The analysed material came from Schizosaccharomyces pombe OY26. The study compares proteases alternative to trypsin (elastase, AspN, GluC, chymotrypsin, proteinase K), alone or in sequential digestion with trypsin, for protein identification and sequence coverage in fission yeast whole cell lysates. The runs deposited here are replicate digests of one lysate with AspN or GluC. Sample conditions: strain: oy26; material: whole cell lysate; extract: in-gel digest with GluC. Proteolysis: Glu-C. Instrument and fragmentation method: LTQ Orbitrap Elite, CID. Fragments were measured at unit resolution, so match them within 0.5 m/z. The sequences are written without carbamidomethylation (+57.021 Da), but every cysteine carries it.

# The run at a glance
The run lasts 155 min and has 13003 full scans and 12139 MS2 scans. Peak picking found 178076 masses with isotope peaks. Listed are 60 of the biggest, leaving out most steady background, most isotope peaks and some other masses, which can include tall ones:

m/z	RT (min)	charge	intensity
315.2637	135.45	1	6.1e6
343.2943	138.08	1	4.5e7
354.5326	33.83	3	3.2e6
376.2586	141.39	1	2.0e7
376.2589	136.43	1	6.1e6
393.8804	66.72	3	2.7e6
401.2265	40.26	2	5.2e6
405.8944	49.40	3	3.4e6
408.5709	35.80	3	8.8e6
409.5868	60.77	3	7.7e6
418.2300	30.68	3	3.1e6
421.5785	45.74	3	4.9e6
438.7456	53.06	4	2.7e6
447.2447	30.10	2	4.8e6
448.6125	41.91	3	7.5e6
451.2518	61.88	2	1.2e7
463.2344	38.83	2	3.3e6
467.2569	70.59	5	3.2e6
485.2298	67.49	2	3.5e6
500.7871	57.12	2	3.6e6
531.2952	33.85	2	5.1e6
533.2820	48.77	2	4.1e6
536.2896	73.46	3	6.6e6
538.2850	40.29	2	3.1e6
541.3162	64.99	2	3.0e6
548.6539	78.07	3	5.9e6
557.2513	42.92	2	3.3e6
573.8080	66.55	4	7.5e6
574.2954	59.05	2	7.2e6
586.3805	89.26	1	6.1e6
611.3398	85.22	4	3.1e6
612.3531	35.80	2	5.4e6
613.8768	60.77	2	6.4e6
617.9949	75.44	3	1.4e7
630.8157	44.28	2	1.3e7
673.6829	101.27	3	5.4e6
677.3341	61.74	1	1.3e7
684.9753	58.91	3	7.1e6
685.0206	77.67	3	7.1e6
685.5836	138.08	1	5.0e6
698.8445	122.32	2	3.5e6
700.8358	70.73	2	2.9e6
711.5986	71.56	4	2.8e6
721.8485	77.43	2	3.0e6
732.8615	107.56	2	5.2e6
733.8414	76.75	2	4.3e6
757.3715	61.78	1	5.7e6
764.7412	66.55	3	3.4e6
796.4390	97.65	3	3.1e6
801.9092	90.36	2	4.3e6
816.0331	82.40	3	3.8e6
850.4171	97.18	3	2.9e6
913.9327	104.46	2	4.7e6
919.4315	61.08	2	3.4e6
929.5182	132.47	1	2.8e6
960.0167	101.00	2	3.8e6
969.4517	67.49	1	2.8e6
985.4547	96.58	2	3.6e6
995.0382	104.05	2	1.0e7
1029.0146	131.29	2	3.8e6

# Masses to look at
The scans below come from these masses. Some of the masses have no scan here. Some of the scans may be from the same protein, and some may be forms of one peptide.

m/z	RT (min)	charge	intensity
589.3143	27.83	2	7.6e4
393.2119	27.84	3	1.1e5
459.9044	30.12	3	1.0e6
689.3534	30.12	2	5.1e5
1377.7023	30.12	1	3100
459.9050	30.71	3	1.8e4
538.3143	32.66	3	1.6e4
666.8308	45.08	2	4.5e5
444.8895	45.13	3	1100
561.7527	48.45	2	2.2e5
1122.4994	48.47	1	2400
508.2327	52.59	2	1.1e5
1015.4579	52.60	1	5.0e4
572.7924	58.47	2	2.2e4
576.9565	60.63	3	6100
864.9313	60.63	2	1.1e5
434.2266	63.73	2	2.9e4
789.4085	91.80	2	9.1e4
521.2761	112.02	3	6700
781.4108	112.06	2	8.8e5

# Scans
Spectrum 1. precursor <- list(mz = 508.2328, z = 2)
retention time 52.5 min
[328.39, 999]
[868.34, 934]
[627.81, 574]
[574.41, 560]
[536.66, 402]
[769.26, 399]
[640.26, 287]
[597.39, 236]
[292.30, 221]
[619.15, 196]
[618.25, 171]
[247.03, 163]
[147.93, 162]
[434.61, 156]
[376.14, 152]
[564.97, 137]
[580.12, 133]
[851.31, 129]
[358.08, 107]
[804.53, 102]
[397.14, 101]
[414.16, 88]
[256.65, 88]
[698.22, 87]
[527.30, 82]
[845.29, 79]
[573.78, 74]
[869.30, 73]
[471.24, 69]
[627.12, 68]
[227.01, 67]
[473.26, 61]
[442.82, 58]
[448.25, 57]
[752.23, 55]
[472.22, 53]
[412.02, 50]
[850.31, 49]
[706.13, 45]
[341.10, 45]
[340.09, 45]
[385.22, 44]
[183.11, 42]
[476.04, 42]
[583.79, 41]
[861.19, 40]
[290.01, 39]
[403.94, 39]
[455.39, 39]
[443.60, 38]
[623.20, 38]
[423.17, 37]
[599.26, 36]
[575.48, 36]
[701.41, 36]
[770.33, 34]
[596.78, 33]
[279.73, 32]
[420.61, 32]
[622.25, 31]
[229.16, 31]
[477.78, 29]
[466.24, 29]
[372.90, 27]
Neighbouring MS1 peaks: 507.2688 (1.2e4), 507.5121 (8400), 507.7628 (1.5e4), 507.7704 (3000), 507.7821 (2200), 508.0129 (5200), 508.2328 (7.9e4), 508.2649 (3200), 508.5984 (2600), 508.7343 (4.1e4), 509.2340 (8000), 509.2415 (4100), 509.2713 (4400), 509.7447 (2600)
Call: VAPENEEVE (high)
What each peak is: y1 (147.93) | y2 (247.03) | y3 (376.14) | y5 (619.15) | y7 (845.29) | b4 (397.14) | b6 (640.26) | b7 (769.26) | b8 (868.34) | y3-H2O (358.08) | b6-H2O (622.25) | b6-NH3 (623.20) | b7-NH3 (752.23) | b8-H2O (850.31) | b8-NH3 (851.31) | b7 iso1 (770.33) | b8 iso1 (869.30)

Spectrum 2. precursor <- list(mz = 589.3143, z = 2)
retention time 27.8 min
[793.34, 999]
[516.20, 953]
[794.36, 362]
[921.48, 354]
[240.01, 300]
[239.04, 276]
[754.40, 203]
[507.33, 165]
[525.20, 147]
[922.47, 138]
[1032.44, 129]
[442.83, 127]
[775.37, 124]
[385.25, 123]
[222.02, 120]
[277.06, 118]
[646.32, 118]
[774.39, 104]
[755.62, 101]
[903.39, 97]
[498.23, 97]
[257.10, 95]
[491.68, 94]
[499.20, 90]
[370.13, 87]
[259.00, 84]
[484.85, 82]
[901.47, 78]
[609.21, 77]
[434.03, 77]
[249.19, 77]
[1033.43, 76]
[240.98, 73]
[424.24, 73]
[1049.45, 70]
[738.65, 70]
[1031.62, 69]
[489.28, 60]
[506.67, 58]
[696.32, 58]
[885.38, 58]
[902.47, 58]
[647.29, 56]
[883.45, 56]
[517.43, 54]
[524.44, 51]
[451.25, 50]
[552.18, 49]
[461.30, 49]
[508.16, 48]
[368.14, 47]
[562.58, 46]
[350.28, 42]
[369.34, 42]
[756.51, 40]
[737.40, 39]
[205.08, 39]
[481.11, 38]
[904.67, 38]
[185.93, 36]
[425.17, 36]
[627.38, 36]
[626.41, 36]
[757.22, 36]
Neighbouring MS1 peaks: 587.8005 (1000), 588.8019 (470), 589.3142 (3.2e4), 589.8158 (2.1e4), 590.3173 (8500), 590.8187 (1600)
Call: KQKPSGKFEE (very high)
What each peak is: y2 (277.06) | y3 (424.24) | y4 (552.18) | y6 (696.32) | y7 (793.34) | y8 (921.48) | y8^2 (461.30) | y9 (1049.45) | y9^2 (525.20) | b2 (257.10) | b3 (385.25) | b6 (626.41) | b7 (754.40) | b8 (901.47) | y2-H2O (259.00) | y7-H2O (775.37) | y8-H2O (903.39) | y9-NH3 (1032.44) | b2-H2O (239.04) | b2-NH3 (240.01) | b3-NH3 (368.14) | b7-NH3 (737.40) | b8-H2O (883.45) | y9-H2O^2 or b9^2 (516.20) | y7 iso1 (794.36) | b8 iso1 (902.47) | y8 iso1 (922.47) | y9-NH3 iso1 (1033.43)

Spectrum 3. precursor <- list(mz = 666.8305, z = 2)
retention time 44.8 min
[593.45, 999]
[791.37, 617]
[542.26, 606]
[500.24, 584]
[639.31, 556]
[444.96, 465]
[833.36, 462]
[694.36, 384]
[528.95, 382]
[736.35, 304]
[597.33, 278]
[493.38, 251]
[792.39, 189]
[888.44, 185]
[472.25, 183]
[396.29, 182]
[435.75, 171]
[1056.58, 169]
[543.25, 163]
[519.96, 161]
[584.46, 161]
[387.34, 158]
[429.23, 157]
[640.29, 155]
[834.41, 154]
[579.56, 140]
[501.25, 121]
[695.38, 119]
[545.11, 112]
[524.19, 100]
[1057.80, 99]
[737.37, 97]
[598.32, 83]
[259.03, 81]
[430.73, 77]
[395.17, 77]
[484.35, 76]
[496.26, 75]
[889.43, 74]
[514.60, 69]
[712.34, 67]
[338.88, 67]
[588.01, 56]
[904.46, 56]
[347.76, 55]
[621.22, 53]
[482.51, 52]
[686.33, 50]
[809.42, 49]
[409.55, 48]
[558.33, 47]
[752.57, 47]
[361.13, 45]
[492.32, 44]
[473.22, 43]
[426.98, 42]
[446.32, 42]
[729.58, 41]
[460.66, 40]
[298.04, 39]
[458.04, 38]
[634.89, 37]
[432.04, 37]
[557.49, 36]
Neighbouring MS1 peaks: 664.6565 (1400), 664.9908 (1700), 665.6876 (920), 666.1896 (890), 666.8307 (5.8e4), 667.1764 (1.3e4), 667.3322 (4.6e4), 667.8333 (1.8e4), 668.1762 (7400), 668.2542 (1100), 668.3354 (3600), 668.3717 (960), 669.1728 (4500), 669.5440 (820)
Call: GTGGRAPPPPPAEE (very high)
What each peak is: y5 (542.26) | y6 (639.31) | y7 (736.35) | y8 (833.36) | y9 (904.46) | b5 (429.23) | b6 (500.24) | b7 (597.33) | b8 (694.36) | b9 (791.37) | b9^2 (396.29) | b10 (888.44) | b10^2 (444.96) | b11^2 (493.38) | b12 (1056.58) | b12^2 (528.95) | b13^2 (593.45) | y2-H2O (259.03) | y5-H2O (524.19) | y6-H2O (621.22) | a6 (472.25) | b6 iso1 (501.25) | y5 iso1 (543.25) | b7 iso1 (598.32) | y6 iso1 (640.29) | b8 iso1 (695.38) | y7 iso1 (737.37) | b9 iso1 (792.39) | y8 iso1 (834.41) | b10 iso1 (889.43)

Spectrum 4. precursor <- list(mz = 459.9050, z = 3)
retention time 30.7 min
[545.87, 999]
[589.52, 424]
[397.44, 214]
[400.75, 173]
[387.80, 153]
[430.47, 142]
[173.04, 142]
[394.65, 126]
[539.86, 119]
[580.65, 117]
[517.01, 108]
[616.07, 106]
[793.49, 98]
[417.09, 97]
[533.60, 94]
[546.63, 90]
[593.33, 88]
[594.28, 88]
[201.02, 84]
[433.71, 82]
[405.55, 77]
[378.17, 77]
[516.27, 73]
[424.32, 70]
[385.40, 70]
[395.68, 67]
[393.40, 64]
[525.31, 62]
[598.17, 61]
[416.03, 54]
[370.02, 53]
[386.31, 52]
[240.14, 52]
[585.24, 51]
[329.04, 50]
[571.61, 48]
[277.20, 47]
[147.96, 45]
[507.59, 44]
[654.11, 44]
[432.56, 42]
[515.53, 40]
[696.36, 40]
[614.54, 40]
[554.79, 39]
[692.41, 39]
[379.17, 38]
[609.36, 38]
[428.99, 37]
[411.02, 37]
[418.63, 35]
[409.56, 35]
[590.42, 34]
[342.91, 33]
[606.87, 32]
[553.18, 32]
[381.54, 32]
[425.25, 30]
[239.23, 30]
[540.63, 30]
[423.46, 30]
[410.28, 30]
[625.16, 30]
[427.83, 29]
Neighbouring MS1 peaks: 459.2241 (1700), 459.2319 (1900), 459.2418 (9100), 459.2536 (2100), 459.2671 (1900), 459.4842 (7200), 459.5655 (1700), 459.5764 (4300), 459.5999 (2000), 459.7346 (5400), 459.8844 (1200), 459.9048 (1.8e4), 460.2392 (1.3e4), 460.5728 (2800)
Compared with scan 2, the neutral mass is about 200.08 Da heavier. Recurring here: scan 2's y2, y3, y6 and y7.
Call: AEKQKPSGKFEE (very high)
What each peak is: y2 (277.20) | y3 (424.32) | y5 (609.36) | y6 (696.36) | y7 (793.49) | y7^2 (397.44) | y10^2 (589.52) | y11^2 (654.11) | b2 (201.02) | b11^2 (616.07) | a2 (173.04)

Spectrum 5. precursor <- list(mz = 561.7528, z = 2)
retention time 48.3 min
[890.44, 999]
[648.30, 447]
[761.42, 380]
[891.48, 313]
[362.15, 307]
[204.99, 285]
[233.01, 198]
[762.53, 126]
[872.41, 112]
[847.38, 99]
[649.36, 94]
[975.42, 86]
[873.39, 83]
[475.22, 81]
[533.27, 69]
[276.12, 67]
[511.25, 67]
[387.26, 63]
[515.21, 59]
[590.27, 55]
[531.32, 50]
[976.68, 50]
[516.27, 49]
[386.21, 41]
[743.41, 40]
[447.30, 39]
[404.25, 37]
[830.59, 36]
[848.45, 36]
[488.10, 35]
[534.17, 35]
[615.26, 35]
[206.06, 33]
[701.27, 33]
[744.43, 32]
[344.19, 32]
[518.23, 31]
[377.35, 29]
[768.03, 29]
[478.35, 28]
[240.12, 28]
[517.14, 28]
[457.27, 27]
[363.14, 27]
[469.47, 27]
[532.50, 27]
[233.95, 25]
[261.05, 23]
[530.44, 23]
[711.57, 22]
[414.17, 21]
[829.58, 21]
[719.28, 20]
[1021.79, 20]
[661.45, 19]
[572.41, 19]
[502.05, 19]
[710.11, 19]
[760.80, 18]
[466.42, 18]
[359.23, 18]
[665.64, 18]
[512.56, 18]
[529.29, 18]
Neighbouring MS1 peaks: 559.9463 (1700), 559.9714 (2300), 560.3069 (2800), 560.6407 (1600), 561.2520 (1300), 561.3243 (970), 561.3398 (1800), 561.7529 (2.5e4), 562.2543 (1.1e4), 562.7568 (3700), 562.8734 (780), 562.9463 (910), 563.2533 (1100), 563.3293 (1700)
Call: TMEIDEQKE (very high)
What each peak is: y2 (276.12) | y3 (404.25) | y4 (533.27) | y5 (648.30) | y6 (761.42) | y7 (890.44) | y8^2 (511.25) | b2 (233.01) | b3 (362.15) | b4 (475.22) | b5 (590.27) | b6 (719.28) | b7 (847.38) | b8 (975.42) | y3-H2O (386.21) | y3-NH3 (387.26) | y4-H2O (515.21) | y6-H2O (743.41) | y7-H2O (872.41) | b3-H2O (344.19) | b4-H2O (457.27) | b6-H2O (701.27) | a2 (204.99) | b3 iso1 (363.14) | y5 iso1 (649.36) | y6 iso1 (762.53) | b7 iso1 (848.45) | y7 iso1 (891.48)

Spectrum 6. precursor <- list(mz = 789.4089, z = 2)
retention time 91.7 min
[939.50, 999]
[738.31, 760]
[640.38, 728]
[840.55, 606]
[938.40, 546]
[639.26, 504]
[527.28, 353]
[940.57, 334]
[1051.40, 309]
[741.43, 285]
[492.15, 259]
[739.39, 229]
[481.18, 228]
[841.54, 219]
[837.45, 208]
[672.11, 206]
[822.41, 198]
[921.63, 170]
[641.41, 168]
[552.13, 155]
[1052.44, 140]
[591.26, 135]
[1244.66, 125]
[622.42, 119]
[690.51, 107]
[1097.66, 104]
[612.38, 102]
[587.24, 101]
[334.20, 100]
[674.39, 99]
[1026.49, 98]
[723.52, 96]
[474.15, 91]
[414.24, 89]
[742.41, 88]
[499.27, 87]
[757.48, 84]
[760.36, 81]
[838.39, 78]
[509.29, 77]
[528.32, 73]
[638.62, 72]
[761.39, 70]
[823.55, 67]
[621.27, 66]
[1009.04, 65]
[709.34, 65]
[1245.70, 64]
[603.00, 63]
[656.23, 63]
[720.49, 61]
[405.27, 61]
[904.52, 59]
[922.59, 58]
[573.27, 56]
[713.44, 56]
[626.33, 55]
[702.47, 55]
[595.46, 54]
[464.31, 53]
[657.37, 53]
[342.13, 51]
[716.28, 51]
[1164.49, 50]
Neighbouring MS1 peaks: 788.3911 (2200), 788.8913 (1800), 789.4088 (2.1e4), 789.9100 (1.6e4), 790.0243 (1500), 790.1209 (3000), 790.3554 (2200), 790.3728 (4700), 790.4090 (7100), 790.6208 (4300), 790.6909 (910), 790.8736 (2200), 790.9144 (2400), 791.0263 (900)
Call: GKDLIITVVSAM(ox)GEE (very high)
What each peak is: y3 (334.20) | y4 (481.18) | y5 (552.13) | y6 (639.26) | y7 (738.31) | y8 (837.45) | y9 (938.40) | y10 (1051.40) | y11 (1164.49) | b4 (414.24) | b5 (527.28) | b6 (640.38) | b7 (741.43) | b8 (840.55) | b9 (939.50) | b10 (1026.49) | b11 (1097.66) | b12 (1244.66) | y6-H2O (621.27) | b5-H2O (509.29) | b6-H2O (622.42) | b7-H2O (723.52) | b8-H2O (822.41) | b9-H2O (921.63) | a5 (499.27) | a6 (612.38) | a7 (713.44) | b5 iso1 (528.32) | b6 iso1 (641.41) | y7 iso1 (739.39) | b7 iso1 (742.41) | y8 iso1 (838.39) | b8 iso1 (841.54) | b9 iso1 (940.57) | y10 iso1 (1052.44) | b12 iso1 (1245.70)

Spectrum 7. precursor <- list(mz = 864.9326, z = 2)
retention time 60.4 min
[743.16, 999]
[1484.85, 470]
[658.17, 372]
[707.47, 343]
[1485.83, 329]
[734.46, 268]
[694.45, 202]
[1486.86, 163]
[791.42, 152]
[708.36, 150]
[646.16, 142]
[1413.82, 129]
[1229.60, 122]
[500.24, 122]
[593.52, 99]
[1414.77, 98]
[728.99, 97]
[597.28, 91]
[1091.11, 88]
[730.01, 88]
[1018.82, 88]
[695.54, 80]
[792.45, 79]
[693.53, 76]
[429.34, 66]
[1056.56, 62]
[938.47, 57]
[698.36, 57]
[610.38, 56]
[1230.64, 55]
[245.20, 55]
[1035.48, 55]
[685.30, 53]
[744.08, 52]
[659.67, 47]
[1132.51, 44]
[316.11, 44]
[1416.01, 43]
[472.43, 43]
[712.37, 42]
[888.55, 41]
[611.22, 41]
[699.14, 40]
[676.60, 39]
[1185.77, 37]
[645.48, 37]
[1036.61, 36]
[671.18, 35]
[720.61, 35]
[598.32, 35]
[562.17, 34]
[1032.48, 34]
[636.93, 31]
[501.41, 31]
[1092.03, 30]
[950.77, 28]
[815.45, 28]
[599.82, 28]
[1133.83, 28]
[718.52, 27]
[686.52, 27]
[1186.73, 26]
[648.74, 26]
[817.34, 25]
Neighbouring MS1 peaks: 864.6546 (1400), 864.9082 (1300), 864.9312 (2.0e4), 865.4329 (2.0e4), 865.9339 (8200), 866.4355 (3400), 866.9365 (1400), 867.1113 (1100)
Against scan 3, the neutral mass is about 396.20 Da heavier. Shared peaks include that scan's b5, b6, b7, b8, b9, b10, b12 and b13^2. Moved by the same mass: that scan's y5 to 938.47 (y9 here), y6 to 1035.48 (y10 here), y7 to 1132.51 (y11 here), y8 to 1229.60 (y12 here).
Call: GTGGRAPPPPPAEEVAPE (very high)
What each peak is: y3 (316.11) | y9 (938.47) | y10 (1035.48) | y11 (1132.51) | y12 (1229.60) | y14^2 (728.99) | b5 (429.34) | b6 (500.24) | b7 (597.28) | b8 (694.45) | b9 (791.42) | b10 (888.55) | b12 (1056.56) | b13 (1185.77) | b13^2 (593.52) | b14^2 (658.17) | b15 (1413.82) | b15^2 (707.47) | b16 (1484.85) | b16^2 (743.16) | a6 (472.43) | b6 iso1 (501.41) | b7 iso1 (598.32) | b8 iso1 (695.54) | b9 iso1 (792.45) | y10 iso1 (1036.61) | b13 iso1 (1186.73) | y12 iso1 (1230.64) | b15 iso1 (1414.77) | b16 iso1 (1485.83)

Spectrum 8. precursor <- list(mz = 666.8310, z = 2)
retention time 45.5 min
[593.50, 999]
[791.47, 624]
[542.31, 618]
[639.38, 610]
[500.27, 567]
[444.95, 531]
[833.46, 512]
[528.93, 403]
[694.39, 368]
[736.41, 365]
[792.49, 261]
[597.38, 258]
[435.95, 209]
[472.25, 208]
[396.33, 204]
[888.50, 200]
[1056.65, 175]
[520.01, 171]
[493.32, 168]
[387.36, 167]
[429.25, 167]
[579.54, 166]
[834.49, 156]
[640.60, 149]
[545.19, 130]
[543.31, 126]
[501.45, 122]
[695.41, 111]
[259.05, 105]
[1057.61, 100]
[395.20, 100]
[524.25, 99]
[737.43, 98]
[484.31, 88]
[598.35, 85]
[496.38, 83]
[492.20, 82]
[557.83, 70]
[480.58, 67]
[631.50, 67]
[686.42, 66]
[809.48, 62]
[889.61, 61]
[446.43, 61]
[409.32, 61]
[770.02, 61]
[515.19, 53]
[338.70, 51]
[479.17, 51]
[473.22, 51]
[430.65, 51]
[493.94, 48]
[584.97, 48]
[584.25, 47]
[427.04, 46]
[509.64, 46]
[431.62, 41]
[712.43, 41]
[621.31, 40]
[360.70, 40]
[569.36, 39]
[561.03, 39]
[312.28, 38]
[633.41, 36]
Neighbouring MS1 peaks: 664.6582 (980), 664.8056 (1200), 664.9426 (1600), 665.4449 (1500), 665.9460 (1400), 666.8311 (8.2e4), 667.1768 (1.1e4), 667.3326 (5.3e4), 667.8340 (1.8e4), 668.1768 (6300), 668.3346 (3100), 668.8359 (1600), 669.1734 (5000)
Same precursor as scan 3. Shared peaks include that scan's b11^2, b12, b12^2, b13^2, y5, y6, y7 and y8.
Call: GTGGRAPPPPPAEE (very high)
What each peak is: y5 (542.31) | y6 (639.38) | y7 (736.41) | y8 (833.46) | b5 (429.25) | b6 (500.27) | b7 (597.38) | b8 (694.39) | b9 (791.47) | b9^2 (396.33) | b10 (888.50) | b10^2 (444.95) | b11^2 (493.32) | b12 (1056.65) | b12^2 (528.93) | b13^2 (593.50) | y2-H2O (259.05) | y5-H2O (524.25) | y6-H2O (621.31) | a6 (472.25) | a7 (569.36) | b6 iso1 (501.45) | y5 iso1 (543.31) | b7 iso1 (598.35) | b8 iso1 (695.41) | y7 iso1 (737.43) | b9 iso1 (792.49) | y8 iso1 (834.49) | b10 iso1 (889.61) | b12 iso1 (1057.61)

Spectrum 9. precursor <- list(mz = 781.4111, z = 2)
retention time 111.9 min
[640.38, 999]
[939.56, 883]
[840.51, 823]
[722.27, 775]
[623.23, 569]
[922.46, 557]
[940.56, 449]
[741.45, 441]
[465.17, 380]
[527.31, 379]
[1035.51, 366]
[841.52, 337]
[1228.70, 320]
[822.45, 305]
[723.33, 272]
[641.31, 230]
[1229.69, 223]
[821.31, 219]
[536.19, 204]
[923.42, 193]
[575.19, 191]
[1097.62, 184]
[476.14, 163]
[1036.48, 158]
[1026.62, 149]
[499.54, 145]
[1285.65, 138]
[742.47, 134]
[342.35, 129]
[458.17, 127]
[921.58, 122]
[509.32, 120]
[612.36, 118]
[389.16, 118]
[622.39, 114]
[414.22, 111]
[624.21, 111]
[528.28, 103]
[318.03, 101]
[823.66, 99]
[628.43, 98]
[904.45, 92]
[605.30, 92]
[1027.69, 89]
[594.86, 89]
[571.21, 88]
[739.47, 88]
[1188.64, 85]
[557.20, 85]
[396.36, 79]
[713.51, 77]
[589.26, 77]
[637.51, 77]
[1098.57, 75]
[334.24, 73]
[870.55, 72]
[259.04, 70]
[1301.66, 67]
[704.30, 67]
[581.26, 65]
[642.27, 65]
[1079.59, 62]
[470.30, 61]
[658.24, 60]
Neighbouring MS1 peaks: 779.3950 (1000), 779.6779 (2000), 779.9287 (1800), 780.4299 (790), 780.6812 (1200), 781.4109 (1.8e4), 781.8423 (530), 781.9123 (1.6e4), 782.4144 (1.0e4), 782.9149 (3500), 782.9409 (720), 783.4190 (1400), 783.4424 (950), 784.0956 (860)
Relative to scan 6, the neutral mass is about 16.00 Da lighter. Shared peaks include that scan's b5, b6, b7, b8, b9, b10, b11 and y3. Shifted by that mass: that scan's b12 to 1228.70, y4 to 465.17, y5 to 536.19, y6 to 623.23, y7 to 722.27.
Call: GKDLIITVVSAMGEE (very high)
What each peak is: y3 (334.24) | y4 (465.17) | y5 (536.19) | y6 (623.23) | y7 (722.27) | y8 (821.31) | y9 (922.46) | y10 (1035.51) | b4 (414.22) | b5 (527.31) | b6 (640.38) | b7 (741.45) | b8 (840.51) | b9 (939.56) | b9^2 (470.30) | b10 (1026.62) | b11 (1097.62) | b12 (1228.70) | b13 (1285.65) | y2-H2O (259.04) | y6-H2O (605.30) | y7-H2O (704.30) | y9-H2O (904.45) | b4-H2O (396.36) | b5-H2O (509.32) | b6-H2O (622.39) | b8-H2O (822.45) | b9-H2O (921.58) | b11-H2O (1079.59) | a6 (612.36) | a7 (713.51) | b5 iso1 (528.28) | y6 iso1 (624.21) | b6 iso1 (641.31) | y7 iso1 (723.33) | b7 iso1 (742.47) | b8 iso1 (841.52) | y9 iso1 (923.42) | b9 iso1 (940.56) | b10 iso1 (1027.69) | y10 iso1 (1036.48) | b11 iso1 (1098.57) | b12 iso1 (1229.69)

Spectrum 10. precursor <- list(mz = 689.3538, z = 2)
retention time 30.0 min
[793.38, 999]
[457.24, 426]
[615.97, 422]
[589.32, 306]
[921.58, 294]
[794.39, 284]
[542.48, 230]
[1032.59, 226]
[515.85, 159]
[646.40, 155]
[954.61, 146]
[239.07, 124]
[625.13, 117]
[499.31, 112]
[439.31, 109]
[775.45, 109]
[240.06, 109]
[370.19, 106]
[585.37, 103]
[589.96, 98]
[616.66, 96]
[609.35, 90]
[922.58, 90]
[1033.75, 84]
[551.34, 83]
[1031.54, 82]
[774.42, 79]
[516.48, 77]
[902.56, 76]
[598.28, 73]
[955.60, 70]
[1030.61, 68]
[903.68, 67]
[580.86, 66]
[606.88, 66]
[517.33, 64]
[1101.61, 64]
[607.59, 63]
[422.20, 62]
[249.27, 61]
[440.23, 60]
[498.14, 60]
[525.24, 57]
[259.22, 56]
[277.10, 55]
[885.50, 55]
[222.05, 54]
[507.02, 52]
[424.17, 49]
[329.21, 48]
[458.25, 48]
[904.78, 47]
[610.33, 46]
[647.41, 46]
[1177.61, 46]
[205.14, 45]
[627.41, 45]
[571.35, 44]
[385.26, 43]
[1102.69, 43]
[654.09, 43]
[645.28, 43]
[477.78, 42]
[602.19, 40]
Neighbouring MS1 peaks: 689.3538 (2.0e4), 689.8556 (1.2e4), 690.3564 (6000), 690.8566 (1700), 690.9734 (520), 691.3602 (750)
Same neutral mass as scan 4, in a different charge state. Recurring here: that scan's b11^2, y2, y3, y5, y7 and y10^2.
Call: AEKQKPSGKFEE (very high)
What each peak is: y2 (277.10) | y3 (424.17) | y5 (609.35) | y7 (793.38) | y8 (921.58) | y10 (1177.61) | y10^2 (589.32) | b3 (329.21) | b4 (457.24) | b5 (585.37) | b9 (954.61) | b10 (1101.61) | b10^2 (551.34) | b11^2 (615.97) | y2-H2O (259.22) | y7-H2O (775.45) | y9-H2O (1031.54) | y9-NH3 (1032.59) | b4-H2O (439.31) | b4 iso1 (458.25) | y5 iso1 (610.33) | y7 iso1 (794.39) | y8 iso1 (922.58) | b9 iso1 (955.60) | y9-NH3 iso1 (1033.75) | b10 iso1 (1102.69)

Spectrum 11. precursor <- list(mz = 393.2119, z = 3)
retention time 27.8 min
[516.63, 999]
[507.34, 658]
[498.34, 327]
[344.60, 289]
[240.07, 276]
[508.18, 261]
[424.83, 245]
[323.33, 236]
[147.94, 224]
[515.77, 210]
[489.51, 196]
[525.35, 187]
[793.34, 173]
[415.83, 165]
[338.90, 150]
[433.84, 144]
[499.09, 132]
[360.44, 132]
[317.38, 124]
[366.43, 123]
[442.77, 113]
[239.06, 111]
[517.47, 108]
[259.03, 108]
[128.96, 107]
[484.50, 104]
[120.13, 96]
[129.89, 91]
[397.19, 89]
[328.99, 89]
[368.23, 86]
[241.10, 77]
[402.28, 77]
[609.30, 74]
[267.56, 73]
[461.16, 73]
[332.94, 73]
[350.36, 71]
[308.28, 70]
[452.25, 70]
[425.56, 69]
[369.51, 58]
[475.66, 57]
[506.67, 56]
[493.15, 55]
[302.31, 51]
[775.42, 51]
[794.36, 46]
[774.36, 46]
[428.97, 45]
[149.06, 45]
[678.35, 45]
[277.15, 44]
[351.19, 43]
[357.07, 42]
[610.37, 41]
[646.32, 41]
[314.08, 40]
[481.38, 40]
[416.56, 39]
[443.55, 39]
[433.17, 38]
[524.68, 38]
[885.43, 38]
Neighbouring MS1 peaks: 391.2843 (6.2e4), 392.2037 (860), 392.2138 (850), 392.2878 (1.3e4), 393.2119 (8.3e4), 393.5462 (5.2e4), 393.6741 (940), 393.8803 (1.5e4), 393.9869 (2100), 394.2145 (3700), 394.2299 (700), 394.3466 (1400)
Call: none found

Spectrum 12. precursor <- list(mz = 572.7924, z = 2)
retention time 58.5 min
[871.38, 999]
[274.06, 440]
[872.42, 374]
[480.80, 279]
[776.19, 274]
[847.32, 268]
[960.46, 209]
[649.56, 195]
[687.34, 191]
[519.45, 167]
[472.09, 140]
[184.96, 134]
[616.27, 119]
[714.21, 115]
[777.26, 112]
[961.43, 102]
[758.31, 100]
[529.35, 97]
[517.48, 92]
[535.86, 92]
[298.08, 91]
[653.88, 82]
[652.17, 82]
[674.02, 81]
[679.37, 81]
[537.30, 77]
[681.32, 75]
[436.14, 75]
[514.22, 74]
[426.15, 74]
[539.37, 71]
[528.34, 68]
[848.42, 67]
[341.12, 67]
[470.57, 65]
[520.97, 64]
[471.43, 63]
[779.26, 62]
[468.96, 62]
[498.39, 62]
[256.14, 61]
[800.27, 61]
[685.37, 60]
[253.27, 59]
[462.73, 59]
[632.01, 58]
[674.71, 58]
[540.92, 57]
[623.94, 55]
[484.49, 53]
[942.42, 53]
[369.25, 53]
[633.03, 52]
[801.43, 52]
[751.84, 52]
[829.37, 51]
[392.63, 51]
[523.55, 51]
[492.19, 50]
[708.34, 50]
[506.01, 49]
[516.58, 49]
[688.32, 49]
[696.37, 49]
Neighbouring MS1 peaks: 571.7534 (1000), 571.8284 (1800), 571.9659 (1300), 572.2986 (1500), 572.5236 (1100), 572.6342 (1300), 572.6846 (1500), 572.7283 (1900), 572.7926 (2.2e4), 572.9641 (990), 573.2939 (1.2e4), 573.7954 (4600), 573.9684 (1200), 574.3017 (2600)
Call: IALACRDAPSA (very high)
What each peak is: y3 (274.06) | y6 (616.27) | y7 (776.19) | y8 (847.32) | y9 (960.46) | y9^2 (480.80) | b2 (184.96) | b3 (298.08) | b4 (369.25) | b5 (529.35) | b6 (685.37) | b7 (800.27) | b8 (871.38) | y3-H2O (256.14) | y7-H2O (758.31) | y8-H2O (829.37) | y9-H2O (942.42) | a4 (341.12) | y7 iso1 (777.26) | y8 iso1 (848.42) | b8 iso1 (872.42) | y9 iso1 (961.43)

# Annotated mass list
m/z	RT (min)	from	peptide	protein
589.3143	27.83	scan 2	KQKPSGKFEE	pss1
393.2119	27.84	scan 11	no label	-
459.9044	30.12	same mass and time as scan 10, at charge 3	AEKQKPSGKFEE	pss1
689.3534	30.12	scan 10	AEKQKPSGKFEE	pss1
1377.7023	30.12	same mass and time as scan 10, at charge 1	AEKQKPSGKFEE	pss1
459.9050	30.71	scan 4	AEKQKPSGKFEE	pss1
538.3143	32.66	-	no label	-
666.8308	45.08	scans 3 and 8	GTGGRAPPPPPAEE	pss1
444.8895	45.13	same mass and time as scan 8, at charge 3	GTGGRAPPPPPAEE	pss1
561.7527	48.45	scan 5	TMEIDEQKE	pss1
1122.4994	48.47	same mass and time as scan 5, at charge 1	TMEIDEQKE	pss1
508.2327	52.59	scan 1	VAPENEEVE	pss1
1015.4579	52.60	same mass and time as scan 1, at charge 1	VAPENEEVE	pss1
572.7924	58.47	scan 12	IALACRDAPSA	tif51b
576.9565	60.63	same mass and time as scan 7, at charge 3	GTGGRAPPPPPAEEVAPE	pss1
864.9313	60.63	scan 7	GTGGRAPPPPPAEEVAPE	pss1
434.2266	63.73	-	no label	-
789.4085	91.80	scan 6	GKDLIITVVSAM(ox)GEE	tif51b
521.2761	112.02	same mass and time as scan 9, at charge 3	GKDLIITVVSAMGEE	tif51b
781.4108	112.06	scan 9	GKDLIITVVSAMGEE	tif51b

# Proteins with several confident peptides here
- Scans 1, 2, 3, 4, 5, 7, 8 and 10: 6 peptides of Heat shock protein homolog pss1 (pss1, O59838). These scans cover residues 677-720 of its 720 residues.
- Scans 6, 9 and 12: 2 peptides of Eukaryotic translation initiation factor 5A-2 (tif51b, Q9UST4). These scans cover residues 144-169 of its 169 residues.